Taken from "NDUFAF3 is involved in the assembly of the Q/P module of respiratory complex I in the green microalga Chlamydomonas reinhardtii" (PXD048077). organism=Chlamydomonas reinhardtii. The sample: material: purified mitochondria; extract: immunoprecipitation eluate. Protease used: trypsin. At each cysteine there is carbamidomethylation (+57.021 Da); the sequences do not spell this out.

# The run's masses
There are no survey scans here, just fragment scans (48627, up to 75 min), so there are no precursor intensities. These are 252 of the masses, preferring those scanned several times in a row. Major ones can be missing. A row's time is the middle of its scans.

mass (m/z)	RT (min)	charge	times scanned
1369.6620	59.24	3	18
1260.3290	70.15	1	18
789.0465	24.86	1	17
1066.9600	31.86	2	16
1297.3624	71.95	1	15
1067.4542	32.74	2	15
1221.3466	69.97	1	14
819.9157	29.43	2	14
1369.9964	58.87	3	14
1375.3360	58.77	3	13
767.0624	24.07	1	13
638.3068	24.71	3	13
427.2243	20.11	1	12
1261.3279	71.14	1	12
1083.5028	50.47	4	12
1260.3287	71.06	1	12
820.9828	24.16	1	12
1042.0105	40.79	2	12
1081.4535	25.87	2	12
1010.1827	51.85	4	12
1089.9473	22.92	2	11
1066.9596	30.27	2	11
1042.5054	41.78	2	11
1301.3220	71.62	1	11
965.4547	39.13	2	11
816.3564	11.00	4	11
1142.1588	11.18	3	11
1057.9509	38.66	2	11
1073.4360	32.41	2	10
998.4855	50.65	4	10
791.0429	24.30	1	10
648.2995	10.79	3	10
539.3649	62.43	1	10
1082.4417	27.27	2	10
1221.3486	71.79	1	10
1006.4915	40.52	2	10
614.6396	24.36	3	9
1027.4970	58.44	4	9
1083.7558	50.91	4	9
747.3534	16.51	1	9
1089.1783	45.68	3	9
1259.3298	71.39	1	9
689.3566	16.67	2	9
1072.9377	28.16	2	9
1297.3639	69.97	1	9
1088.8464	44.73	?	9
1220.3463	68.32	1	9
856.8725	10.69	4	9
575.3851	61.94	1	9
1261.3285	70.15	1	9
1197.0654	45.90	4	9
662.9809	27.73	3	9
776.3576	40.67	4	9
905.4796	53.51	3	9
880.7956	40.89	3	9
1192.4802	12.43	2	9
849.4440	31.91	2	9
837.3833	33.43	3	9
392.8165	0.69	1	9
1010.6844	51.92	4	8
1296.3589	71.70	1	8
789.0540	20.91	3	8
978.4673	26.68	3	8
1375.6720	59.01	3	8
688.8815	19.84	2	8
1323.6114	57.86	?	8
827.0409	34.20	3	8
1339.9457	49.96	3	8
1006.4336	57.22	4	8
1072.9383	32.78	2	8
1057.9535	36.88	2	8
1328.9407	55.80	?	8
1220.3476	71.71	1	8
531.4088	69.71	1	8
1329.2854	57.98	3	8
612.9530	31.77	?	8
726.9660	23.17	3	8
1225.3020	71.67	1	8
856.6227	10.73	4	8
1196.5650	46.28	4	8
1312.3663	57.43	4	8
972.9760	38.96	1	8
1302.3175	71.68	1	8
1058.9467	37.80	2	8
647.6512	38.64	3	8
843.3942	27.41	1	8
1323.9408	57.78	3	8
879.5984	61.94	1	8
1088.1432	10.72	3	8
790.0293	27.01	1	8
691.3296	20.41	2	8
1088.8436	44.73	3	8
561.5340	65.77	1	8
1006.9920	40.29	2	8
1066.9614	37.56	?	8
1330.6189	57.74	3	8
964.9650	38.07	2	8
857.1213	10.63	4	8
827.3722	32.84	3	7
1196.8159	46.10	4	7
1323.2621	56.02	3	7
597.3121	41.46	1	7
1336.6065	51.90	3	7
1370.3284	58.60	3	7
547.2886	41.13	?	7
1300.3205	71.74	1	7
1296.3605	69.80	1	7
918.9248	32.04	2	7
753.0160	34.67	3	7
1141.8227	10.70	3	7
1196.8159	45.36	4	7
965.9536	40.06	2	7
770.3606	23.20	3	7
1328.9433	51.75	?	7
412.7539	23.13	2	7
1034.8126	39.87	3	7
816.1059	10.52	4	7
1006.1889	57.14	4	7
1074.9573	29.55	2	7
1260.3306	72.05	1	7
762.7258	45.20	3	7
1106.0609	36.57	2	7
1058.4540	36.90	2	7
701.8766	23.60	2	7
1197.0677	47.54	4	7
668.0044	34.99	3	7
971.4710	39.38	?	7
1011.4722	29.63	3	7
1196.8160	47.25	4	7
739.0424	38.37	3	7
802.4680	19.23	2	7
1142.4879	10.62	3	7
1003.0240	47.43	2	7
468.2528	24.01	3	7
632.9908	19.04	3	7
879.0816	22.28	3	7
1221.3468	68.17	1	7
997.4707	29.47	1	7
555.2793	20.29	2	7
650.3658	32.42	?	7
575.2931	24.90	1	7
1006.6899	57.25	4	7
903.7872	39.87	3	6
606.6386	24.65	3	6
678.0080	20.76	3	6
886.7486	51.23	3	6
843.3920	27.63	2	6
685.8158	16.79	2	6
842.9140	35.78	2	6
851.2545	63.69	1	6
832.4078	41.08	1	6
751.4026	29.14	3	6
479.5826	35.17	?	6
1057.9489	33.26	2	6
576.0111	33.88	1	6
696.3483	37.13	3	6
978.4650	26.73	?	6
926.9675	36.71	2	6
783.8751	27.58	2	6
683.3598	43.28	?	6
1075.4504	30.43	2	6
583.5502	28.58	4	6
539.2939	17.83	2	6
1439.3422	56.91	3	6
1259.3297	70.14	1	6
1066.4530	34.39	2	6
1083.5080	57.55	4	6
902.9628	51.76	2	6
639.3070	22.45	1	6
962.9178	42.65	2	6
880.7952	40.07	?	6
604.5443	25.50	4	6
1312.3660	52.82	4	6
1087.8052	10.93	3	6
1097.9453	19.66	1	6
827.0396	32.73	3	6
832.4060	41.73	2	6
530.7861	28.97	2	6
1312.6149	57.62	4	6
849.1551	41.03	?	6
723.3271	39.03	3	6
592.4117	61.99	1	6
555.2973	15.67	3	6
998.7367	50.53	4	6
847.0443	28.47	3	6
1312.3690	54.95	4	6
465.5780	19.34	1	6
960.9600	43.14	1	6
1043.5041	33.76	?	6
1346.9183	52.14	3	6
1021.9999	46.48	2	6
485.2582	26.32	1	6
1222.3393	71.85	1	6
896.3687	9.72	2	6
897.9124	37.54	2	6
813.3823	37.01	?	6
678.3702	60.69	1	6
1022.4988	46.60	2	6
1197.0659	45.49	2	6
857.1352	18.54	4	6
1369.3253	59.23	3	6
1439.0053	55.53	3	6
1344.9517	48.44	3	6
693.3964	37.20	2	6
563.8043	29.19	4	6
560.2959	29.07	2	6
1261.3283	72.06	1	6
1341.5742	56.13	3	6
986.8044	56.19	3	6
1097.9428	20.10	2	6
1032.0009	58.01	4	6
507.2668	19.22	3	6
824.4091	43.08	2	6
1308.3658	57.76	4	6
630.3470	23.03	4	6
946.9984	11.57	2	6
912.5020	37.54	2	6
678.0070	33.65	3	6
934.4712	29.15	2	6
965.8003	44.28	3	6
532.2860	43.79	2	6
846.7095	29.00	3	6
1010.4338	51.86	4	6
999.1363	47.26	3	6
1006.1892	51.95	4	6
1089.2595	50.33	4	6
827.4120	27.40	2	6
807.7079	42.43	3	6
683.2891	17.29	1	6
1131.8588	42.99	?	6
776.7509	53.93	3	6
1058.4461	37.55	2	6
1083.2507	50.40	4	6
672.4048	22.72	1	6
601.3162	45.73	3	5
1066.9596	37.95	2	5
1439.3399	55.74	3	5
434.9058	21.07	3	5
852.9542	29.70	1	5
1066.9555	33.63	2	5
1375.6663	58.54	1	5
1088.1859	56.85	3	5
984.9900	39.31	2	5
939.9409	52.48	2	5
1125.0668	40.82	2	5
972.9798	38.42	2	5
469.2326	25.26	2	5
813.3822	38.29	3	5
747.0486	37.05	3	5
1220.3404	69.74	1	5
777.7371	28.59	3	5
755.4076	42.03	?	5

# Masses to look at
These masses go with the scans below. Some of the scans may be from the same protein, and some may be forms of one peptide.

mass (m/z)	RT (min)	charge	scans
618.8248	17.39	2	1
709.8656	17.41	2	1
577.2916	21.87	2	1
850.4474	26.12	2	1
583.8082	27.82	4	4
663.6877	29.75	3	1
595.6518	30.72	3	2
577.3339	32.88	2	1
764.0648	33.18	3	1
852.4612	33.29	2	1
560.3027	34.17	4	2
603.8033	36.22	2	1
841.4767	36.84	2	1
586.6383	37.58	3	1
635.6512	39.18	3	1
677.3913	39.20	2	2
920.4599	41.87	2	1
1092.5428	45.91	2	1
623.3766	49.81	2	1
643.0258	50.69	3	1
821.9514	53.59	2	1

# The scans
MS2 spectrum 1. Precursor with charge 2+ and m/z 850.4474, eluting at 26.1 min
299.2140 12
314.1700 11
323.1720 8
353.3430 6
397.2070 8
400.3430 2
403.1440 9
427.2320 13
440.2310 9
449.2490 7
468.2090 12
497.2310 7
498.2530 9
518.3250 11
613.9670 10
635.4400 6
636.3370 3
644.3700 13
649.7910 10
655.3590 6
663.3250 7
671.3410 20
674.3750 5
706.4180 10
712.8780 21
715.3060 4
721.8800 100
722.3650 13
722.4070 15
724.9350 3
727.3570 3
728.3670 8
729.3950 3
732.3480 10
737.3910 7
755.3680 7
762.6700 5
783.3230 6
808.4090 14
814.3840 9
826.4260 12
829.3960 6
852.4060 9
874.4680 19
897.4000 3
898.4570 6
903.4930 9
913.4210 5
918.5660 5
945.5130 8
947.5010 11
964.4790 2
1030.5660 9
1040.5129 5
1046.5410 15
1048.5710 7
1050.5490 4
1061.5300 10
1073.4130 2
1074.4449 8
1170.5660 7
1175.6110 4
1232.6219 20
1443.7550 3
Interpretation: GTVPLGETATEAGLQQK, 0.90
Protein: Xrn1 N-terminal domain-containing protein (CHLRE_03g152100v5, A0A2K3DVR7)
Ion assignments:
397.2070,internal PLGE
427.2320,internal GLQQ
636.3370,b7-H2O
644.3700,y6
712.8780,y14-H2O^2
721.8800,y14^2
737.3910,b8-H2O
808.4090,b9-H2O
826.4260,b9
874.4680,y8
945.5130,y9
1046.5410,y10
1175.6110,y11
1232.6219,y12

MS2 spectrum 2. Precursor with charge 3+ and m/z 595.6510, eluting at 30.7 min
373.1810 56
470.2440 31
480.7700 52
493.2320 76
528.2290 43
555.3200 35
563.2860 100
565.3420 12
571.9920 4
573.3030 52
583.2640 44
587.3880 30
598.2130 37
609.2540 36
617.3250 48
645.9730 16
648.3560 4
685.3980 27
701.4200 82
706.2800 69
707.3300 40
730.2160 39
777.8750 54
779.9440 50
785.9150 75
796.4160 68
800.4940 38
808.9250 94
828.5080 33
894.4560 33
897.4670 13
Interpretation: APLRNSADCVNVDLLK, 0.85
Protein: Flagellar associated protein (CHLRE_02g081050v5, A0A2K3E0J7)
Ion assignments:
480.7700,y8^2
493.2320,b9^2
587.3880,y5
617.3250,y11^2
701.4200,y6
800.4940,y7
808.9250,y14^2

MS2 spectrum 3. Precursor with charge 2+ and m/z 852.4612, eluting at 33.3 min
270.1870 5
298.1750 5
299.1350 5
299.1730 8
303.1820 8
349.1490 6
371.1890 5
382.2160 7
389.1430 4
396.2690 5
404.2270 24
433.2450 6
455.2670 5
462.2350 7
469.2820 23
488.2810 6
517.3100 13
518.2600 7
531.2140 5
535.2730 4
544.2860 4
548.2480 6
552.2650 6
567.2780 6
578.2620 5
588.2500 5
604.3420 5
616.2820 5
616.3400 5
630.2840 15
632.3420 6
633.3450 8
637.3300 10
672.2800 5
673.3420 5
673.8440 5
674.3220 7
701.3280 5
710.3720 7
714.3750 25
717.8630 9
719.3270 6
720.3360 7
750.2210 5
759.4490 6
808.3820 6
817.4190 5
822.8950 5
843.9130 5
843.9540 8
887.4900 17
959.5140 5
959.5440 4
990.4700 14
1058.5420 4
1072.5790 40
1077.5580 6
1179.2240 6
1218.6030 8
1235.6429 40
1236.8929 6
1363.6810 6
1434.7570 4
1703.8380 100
Interpretation: AVVAQYNAEQLITQR, 0.99
Protein: Prohibitin (CHLRE_12g519350v5, A8J633)
Ion assignments:
299.1730,internal VAQ
303.1820,y2
349.1490,internal YNA
404.2270,y3
462.2350,internal VAQY
469.2820,b5
517.3100,y4
632.3420,b6
673.3420,y11-H2O^2
673.8440,y11-NH3^2
717.8630,y12^2
817.4190,b8
843.9540,prec-NH3^2
887.4900,y7
1072.5790,y9
1218.6030,y10-NH3
1235.6429,y10
1363.6810,y11
1434.7570,y12

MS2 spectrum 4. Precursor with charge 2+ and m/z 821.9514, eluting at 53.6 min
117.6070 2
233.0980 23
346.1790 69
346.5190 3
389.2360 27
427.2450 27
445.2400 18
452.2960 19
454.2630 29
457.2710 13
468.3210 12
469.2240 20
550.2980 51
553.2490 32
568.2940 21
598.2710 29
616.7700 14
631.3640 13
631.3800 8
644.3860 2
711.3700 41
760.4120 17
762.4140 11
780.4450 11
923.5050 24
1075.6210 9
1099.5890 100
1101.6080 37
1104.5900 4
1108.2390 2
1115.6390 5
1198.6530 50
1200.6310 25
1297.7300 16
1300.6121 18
Interpretation: TMLVVPELELELEK, 0.99
Protein: 5'-nucleotidase (CHLRE_10g456900v5, A0A2K3DBK2)
Ion assignments:
233.0980,b2
346.1790,b3
389.2360,y3
427.2450,b4-H2O
445.2400,b4
550.2980,y9^2
631.3640,y5
760.4120,y6
762.4140,y13-H2O^2
1099.5890,y9
1198.6530,y10
1297.7300,y11

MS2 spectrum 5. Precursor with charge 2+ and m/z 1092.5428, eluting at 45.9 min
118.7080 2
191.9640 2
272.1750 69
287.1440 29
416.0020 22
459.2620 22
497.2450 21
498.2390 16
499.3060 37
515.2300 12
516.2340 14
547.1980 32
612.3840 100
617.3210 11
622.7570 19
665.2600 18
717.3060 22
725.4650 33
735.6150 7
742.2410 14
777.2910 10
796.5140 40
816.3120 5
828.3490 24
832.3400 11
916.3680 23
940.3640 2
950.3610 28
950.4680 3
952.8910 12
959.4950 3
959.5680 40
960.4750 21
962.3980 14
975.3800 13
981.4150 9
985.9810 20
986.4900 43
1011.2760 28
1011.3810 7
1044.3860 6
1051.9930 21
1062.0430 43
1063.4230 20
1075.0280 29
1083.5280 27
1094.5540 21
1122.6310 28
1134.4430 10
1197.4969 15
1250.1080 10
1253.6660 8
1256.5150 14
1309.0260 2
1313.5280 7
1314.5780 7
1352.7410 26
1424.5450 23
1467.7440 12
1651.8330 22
Interpretation: DVATQSDDTEYYAILNIPR, 0.90
Protein: J domain-containing protein (CHLRE_06g308150v5, A0A2K3DRH3)
Ion assignments:
272.1750,y2
497.2450,b5-H2O
499.3060,y4
612.3840,y5
717.3060,b7
725.4650,y6
796.5140,y7
832.3400,b8
916.3680,b9-NH3
959.5680,y8
1083.5280,prec-H2O^2
1122.6310,y9
1352.7410,y11
1467.7440,y12

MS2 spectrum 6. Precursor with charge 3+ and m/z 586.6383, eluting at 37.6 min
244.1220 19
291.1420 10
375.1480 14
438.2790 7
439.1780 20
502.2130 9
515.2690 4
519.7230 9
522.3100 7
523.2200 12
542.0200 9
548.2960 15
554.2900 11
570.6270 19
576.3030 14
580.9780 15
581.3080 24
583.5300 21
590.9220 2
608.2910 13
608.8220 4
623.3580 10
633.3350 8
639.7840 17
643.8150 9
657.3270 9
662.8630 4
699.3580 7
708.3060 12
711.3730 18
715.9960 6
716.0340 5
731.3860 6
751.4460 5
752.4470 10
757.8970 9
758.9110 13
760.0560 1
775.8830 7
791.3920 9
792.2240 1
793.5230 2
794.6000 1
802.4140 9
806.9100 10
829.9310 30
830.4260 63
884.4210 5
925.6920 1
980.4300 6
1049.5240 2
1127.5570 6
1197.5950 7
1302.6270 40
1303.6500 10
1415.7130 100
Interpretation: VGSVLSADDYKTFLSR, 0.99
Protein: ATP synthase mitochondrial F1 complex assembly factor 1 (CHLRE_10g437050v5, A0A2K3DA94)
Ion assignments:
438.2790,b5-H2O
515.2690,y8^2
522.3100,y4
623.3580,y5
699.3580,y12-H2O^2
711.3730,b8-H2O
751.4460,y6
757.8970,y13^2
829.9310,y15^2
1127.5570,y9-NH3
1197.5950,y10-H2O
1302.6270,y11
1415.7130,y12

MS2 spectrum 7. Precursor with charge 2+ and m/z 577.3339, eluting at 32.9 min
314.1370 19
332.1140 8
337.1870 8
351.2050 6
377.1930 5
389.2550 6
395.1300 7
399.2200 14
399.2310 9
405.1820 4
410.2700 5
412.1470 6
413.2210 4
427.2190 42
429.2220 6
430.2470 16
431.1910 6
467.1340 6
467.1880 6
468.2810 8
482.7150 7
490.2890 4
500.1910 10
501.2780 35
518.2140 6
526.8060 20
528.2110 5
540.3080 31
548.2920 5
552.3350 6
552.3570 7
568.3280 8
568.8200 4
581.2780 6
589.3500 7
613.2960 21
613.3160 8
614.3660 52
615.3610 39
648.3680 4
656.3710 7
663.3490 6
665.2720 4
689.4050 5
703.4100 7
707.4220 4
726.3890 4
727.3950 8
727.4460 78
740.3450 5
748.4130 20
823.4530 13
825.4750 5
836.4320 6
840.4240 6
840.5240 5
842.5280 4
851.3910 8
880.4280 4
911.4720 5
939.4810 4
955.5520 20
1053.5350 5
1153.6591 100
Interpretation: TPDILIATPGR, 0.99
Protein: ATP-dependent RNA helicase (CHLRE_16g662000v5, A0A2K3CTL9)
Ion assignments:
314.1370,b3
413.2210,y4-NH3
427.2190,b4
430.2470,y4
501.2780,y5
526.8060,y10^2
540.3080,b5
568.3280,prec-H2O^2
568.8200,prec-NH3^2
614.3660,y6
727.4460,y7
825.4750,b8
840.5240,y8
955.5520,y9
1153.6591,prec

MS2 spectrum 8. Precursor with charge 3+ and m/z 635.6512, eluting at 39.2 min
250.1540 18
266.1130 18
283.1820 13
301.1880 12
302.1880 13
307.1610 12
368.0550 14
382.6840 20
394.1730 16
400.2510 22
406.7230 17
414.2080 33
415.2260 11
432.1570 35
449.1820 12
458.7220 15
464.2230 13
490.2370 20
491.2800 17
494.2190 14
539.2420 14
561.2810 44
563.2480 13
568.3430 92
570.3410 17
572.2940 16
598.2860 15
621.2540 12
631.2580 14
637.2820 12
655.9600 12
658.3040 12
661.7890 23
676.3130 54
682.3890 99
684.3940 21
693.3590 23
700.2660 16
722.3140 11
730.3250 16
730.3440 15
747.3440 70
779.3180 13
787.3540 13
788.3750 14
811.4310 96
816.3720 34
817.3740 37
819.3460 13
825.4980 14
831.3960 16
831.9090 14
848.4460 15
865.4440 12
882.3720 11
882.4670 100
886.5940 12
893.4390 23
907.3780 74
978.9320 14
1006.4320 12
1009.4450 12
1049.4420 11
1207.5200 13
Interpretation: no peptide assigned

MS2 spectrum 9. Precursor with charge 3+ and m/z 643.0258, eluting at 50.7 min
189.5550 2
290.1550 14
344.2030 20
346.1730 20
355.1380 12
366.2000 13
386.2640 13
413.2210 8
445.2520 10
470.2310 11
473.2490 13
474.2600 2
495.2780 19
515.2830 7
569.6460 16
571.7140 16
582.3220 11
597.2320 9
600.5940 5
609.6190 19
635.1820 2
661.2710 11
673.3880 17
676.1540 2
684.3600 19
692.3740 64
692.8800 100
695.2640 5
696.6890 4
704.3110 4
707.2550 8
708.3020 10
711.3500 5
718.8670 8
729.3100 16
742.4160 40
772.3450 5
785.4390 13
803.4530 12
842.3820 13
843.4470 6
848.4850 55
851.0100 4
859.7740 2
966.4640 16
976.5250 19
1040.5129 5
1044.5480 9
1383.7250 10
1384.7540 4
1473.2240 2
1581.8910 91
Relative to scan 4, the neutral mass is about 284.17 Da heavier. The peaks in common include that scan's b3. Moved by the same mass, divided by the ion's charge: scan 4's y3 to 673.3880 (y6 here), y9^2 to 692.3740 (y12^2 here).
Interpretation: TMLVVPELELELEKAGR, 0.90
Protein: 5'-nucleotidase (CHLRE_10g456900v5, A0A2K3DBK2)
Ion assignments:
346.1730,b3
673.3880,y6
692.3740,y12^2
692.8800,y12^2 iso1
1044.5480,y9
1383.7250,y12

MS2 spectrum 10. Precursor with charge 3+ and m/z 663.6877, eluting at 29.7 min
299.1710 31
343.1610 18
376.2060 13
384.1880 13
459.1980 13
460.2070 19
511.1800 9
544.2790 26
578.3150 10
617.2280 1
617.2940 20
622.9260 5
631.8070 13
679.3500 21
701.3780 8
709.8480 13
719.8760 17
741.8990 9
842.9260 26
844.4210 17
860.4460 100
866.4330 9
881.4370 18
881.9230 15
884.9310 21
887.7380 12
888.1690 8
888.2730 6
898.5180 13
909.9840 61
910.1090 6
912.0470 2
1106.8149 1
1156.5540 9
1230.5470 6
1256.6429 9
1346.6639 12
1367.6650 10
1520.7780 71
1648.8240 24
Against scan 3, this peptide measures about 285.13 Da heavier. Shifted by that mass, divided by the ion's charge: scan 3's y10 to 1520.7780 (y12 here), y11 to 1648.8240 (y13 here), y12^2 to 860.4460 (y14^2 here).
Interpretation: AVVAQYNAEQLITQRER, 0.90
Protein: Prohibitin (CHLRE_12g519350v5, A8J633)
Ion assignments:
299.1710,internal VAQ
578.3150,y9-NH3^2
679.3500,y11^2
860.4460,y14^2
898.5180,y7-NH3
909.9840,y15^2
1520.7780,y12
1648.8240,y13

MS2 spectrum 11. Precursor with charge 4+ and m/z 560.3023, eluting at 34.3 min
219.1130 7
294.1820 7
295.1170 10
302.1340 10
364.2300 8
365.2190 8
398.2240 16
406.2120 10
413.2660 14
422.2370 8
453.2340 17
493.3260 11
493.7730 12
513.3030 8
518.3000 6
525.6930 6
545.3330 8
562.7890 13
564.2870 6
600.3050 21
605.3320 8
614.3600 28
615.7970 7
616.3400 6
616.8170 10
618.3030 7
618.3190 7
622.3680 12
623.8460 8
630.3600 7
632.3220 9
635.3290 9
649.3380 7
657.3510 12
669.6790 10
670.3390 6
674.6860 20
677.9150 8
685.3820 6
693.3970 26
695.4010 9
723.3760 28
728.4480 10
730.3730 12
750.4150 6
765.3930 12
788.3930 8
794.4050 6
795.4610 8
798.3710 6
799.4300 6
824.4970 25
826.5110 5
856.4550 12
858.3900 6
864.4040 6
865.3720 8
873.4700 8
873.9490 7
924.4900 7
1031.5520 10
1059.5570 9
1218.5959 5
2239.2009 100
Interpretation: IGPTRNITAFHEDGQPLTIR via the M+2 peak, 0.40 / FM(ox)QLLFQSLKRAFQTAHR, 0.10
The fragments do not clearly separate these candidates.
Protein: PAS domain-containing protein (CHLRE_17g708000v5, A0A2K3CPE2), if the peptide is right
Ion assignments, assuming the first:
364.2300,y6^2
799.4300,y14^2
856.4550,y15^2
924.4900,b17^2
1031.5520,b19^2

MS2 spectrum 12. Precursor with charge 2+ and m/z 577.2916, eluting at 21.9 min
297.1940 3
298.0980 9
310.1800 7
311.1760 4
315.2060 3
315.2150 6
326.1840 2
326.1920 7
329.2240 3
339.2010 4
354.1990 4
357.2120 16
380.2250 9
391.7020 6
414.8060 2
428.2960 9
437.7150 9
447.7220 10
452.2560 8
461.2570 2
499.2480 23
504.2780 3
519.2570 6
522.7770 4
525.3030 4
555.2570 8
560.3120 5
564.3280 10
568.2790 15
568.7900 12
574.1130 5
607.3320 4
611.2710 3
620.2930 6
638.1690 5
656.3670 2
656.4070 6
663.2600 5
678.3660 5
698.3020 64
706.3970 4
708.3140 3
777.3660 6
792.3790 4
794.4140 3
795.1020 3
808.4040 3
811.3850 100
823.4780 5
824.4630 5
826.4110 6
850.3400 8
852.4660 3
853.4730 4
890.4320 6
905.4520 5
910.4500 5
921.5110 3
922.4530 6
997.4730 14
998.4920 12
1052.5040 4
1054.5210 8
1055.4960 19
Interpretation: VGSVLSADDYK, 0.99
Protein: ATP synthase mitochondrial F1 complex assembly factor 1 (CHLRE_10g437050v5, A0A2K3DA94)
Ion assignments:
310.1800,y2
357.2120,internal GSVL
499.2480,y9^2
525.3030,b6-H2O
568.2790,prec-H2O^2
611.2710,y5
698.3020,y6
811.3850,y7
910.4500,y8
997.4730,y9
1054.5210,y10

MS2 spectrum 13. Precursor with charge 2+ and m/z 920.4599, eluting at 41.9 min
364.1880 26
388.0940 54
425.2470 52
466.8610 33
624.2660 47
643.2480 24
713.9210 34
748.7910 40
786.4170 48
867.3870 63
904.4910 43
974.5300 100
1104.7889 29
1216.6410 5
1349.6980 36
Interpretation: TYVEMLEAVTADDVRK, 0.60
Protein: Uncharacterized protein (CHLRE_17g722800v5, A8J6H8), if the peptide is right
Ion assignments:
364.1880,b3
624.2660,b5
786.4170,y7-H2O
974.5300,y9
1216.6410,y11

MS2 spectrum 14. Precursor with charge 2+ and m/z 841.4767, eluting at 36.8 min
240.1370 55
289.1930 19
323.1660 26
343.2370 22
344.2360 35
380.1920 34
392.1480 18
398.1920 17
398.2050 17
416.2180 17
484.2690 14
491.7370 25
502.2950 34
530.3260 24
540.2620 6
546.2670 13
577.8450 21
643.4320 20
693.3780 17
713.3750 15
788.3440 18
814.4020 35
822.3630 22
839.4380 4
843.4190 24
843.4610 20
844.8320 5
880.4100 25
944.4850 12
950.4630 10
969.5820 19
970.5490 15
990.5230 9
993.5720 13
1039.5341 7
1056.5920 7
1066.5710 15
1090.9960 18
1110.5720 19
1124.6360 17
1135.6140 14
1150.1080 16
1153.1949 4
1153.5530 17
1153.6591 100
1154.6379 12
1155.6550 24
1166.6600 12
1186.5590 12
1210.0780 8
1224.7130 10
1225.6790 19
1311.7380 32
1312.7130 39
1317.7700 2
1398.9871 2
Interpretation: ISGISAPSPTQLGQVVK, 0.90
Protein: ATP synthase mitochondrial F1 complex assembly factor 1 (CHLRE_10g437050v5, A0A2K3DA94)
Ion assignments:
240.1370,b3-H2O
530.3260,y5
713.3750,b8
969.5820,y9
1039.5341,b11
1056.5920,y10
1135.6140,b12-NH3
1153.6591,y11
1224.7130,y12
1311.7380,y13

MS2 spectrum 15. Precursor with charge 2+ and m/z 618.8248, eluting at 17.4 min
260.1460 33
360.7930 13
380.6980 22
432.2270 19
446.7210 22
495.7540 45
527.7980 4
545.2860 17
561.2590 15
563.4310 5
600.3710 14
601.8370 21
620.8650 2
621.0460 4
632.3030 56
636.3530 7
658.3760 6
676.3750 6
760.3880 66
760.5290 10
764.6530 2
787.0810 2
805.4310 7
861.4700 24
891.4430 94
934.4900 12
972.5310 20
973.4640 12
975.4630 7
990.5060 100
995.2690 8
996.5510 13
Interpretation: FVVMKAEQER, 0.99
Protein: Prohibitin (CHLRE_12g519350v5, A8J633)
Ion assignments:
380.6980,y6^2
432.2270,y3
495.7540,y8^2
545.2860,y9^2
561.2590,y4
632.3030,y5
658.3760,b6-H2O
676.3750,b6
760.3880,y6
805.4310,b7
891.4430,y7
973.4640,y8-NH3
990.5060,y8

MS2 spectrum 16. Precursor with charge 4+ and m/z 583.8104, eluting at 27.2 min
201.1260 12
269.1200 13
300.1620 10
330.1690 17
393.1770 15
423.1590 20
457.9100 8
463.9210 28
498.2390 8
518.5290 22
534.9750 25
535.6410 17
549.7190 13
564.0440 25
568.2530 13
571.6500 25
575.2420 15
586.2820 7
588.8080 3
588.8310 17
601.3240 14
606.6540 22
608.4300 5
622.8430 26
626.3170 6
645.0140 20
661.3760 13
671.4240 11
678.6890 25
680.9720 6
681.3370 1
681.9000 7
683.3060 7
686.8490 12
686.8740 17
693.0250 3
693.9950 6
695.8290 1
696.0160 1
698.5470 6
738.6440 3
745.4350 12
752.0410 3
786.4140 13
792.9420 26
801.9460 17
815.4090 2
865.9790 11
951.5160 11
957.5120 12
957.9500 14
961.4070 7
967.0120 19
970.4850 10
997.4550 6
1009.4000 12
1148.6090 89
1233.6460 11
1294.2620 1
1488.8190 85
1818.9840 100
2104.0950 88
Interpretation: no confident match

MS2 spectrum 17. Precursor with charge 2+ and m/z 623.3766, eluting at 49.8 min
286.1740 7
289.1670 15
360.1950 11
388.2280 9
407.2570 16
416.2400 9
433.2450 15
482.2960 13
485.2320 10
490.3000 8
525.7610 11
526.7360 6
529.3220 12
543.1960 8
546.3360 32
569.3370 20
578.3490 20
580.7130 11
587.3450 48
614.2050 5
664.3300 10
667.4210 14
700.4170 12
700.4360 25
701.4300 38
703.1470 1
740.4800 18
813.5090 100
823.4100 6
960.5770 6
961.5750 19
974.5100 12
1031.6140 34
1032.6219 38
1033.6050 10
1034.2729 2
Interpretation: TLAFIIPTIEK, 0.99
Protein: ATP-dependent RNA helicase (CHLRE_16g662000v5, A0A2K3CTL9)
Ion assignments:
286.1740,b3
407.2570,y7^2
433.2450,b4
546.3360,b5
569.3370,y5-H2O
587.3450,y5
700.4170,y6
813.5090,y7
960.5770,y8
1031.6140,y9
1032.6219,y9 iso1

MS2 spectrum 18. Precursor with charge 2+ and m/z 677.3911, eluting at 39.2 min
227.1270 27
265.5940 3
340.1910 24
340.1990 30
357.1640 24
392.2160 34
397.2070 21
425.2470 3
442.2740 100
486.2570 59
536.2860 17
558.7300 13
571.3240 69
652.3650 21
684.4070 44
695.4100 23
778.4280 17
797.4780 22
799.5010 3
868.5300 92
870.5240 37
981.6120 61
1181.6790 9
Interpretation: ATAELALIEPVAR, 0.99
Protein: J domain-containing protein (CHLRE_06g308150v5, A0A2K3DRH3)
Ion assignments:
397.2070,internal EPVA
425.2470,y4-NH3
442.2740,y4
486.2570,b5
571.3240,y5
652.3650,b7-H2O
684.4070,y6
797.4780,y7
868.5300,y8
981.6120,y9
1181.6790,y11

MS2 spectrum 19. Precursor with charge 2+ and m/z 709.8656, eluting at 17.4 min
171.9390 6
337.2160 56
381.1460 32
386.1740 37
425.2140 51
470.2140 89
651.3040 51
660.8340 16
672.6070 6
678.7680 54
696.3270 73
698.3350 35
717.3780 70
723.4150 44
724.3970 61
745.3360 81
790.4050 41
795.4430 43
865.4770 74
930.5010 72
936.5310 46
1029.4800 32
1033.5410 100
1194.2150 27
Interpretation: GQEAPAAAPPVADPK, 0.90
Protein: PAS domain-containing protein (CHLRE_17g708000v5, A0A2K3CPE2)
Ion assignments:
386.1740,b4
723.4150,y7
936.5310,y10

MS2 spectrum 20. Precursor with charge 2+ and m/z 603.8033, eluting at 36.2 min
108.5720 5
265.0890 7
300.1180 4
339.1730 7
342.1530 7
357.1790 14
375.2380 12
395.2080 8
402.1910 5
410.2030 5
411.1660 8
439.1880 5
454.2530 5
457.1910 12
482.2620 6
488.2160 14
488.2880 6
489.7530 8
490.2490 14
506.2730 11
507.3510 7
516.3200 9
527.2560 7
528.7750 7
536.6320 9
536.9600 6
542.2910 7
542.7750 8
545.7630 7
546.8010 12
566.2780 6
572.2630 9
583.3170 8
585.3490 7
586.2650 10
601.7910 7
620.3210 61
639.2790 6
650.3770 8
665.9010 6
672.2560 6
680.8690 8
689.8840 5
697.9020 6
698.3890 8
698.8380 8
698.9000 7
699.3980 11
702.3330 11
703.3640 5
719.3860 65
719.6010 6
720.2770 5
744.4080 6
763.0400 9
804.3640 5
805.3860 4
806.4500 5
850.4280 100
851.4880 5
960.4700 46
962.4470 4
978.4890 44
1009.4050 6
Interpretation: DLQMVNMSLR, 0.99
Protein: Prohibitin (CHLRE_12g519350v5, A8J633)
Ion assignments:
339.1730,b3-H2O
357.1790,b3
375.2380,y3
488.2160,b4
489.7530,y8^2
506.2730,y4
620.3210,y5
719.3860,y6
850.4280,y7
960.4700,y8-H2O
978.4890,y8

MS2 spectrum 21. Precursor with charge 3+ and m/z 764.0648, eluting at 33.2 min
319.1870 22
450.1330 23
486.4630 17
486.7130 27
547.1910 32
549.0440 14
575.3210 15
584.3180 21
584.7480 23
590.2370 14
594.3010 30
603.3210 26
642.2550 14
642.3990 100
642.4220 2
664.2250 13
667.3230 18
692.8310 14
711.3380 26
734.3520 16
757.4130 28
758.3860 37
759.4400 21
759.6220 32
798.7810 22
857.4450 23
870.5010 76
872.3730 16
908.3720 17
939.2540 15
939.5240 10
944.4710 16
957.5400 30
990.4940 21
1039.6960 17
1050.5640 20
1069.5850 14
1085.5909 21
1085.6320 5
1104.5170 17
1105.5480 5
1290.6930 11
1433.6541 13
Interpretation: SKPSLAAYGDNTQSLDPSVLAR, 0.90
Protein: Uncharacterized protein (CHLRE_17g722800v5, A8J6H8)
Ion assignments:
319.1870,b7-H2O^2
642.3990,y6
667.3230,b13^2
757.4130,y7
758.3860,prec-NH3^3
857.4450,b9-H2O
870.5010,y8
939.5240,y9-H2O
957.5400,y9
990.4940,b10
1085.5909,y10
1104.5170,b11

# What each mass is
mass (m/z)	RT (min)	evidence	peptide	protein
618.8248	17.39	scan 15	FVVMKAEQER	Prohibitin (A8J633)
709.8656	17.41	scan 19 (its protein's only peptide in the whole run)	GQEAPAAAPPVADPK	PAS domain-containing protein (A0A2K3CPE2) (rests on one peptide)
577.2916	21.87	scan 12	VGSVLSADDYK	ATP synthase mitochondrial F1 complex assembly factor 1 (A0A2K3DA94)
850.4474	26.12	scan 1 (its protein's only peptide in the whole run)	GTVPLGETATEAGLQQK	Xrn1 N-terminal domain-containing protein (A0A2K3DVR7) (rests on one peptide)
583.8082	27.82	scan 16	unlabelled	-
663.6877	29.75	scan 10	AVVAQYNAEQLITQRER	Prohibitin (A8J633)
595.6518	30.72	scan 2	APLRNSADCVNVDLLK	Flagellar associated protein (A0A2K3E0J7)
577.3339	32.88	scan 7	TPDILIATPGR	ATP-dependent RNA helicase (A0A2K3CTL9)
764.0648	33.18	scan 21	SKPSLAAYGDNTQSLDPSVLAR	Uncharacterized protein (A8J6H8)
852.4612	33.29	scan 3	AVVAQYNAEQLITQR	Prohibitin (A8J633)
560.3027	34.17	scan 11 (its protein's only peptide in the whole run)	IGPTRNITAFHEDGQPLTIR via the M+2 peak (only a guess)	PAS domain-containing protein (A0A2K3CPE2), if the peptide is right (rests on one peptide)
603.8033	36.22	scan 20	DLQMVNMSLR	Prohibitin (A8J633)
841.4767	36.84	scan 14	ISGISAPSPTQLGQVVK	ATP synthase mitochondrial F1 complex assembly factor 1 (A0A2K3DA94)
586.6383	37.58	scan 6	VGSVLSADDYKTFLSR	ATP synthase mitochondrial F1 complex assembly factor 1 (A0A2K3DA94)
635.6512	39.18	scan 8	unlabelled	-
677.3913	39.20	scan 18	ATAELALIEPVAR	J domain-containing protein (A0A2K3DRH3)
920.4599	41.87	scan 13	TYVEMLEAVTADDVRK (uncertain)	Uncharacterized protein (A8J6H8), if the peptide is right
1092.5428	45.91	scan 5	DVATQSDDTEYYAILNIPR	J domain-containing protein (A0A2K3DRH3)
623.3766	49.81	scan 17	TLAFIIPTIEK	ATP-dependent RNA helicase (A0A2K3CTL9)
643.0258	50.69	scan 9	TMLVVPELELELEKAGR	5'-nucleotidase (A0A2K3DBK2)
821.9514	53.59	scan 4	TMLVVPELELELEK	5'-nucleotidase (A0A2K3DBK2)

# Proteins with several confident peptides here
- Scans 3, 10, 15 and 20: 4 peptides of Prohibitin (CHLRE_12g519350v5, A8J633). These scans cover residues 92-101, 137-153 and 206-215 of its 282 residues.
- Scans 4 and 9: 2 peptides of 5'-nucleotidase (CHLRE_10g456900v5, A0A2K3DBK2). These scans cover residues 543-559 of its 724 residues.
- Scans 5 and 18: 2 peptides of J domain-containing protein (CHLRE_06g308150v5, A0A2K3DRH3). These scans cover residues 5-23 and 438-450 of its 705 residues.
- Scans 6, 12 and 14: 3 peptides of ATP synthase mitochondrial F1 complex assembly factor 1 (CHLRE_10g437050v5, A0A2K3DA94). These scans cover residues 32-48 and 76-91 of its 217 residues.
- Scans 7 and 17: 2 peptides of ATP-dependent RNA helicase (CHLRE_16g662000v5, A0A2K3CTL9). These scans cover residues 82-92 and 154-164 of its 652 residues.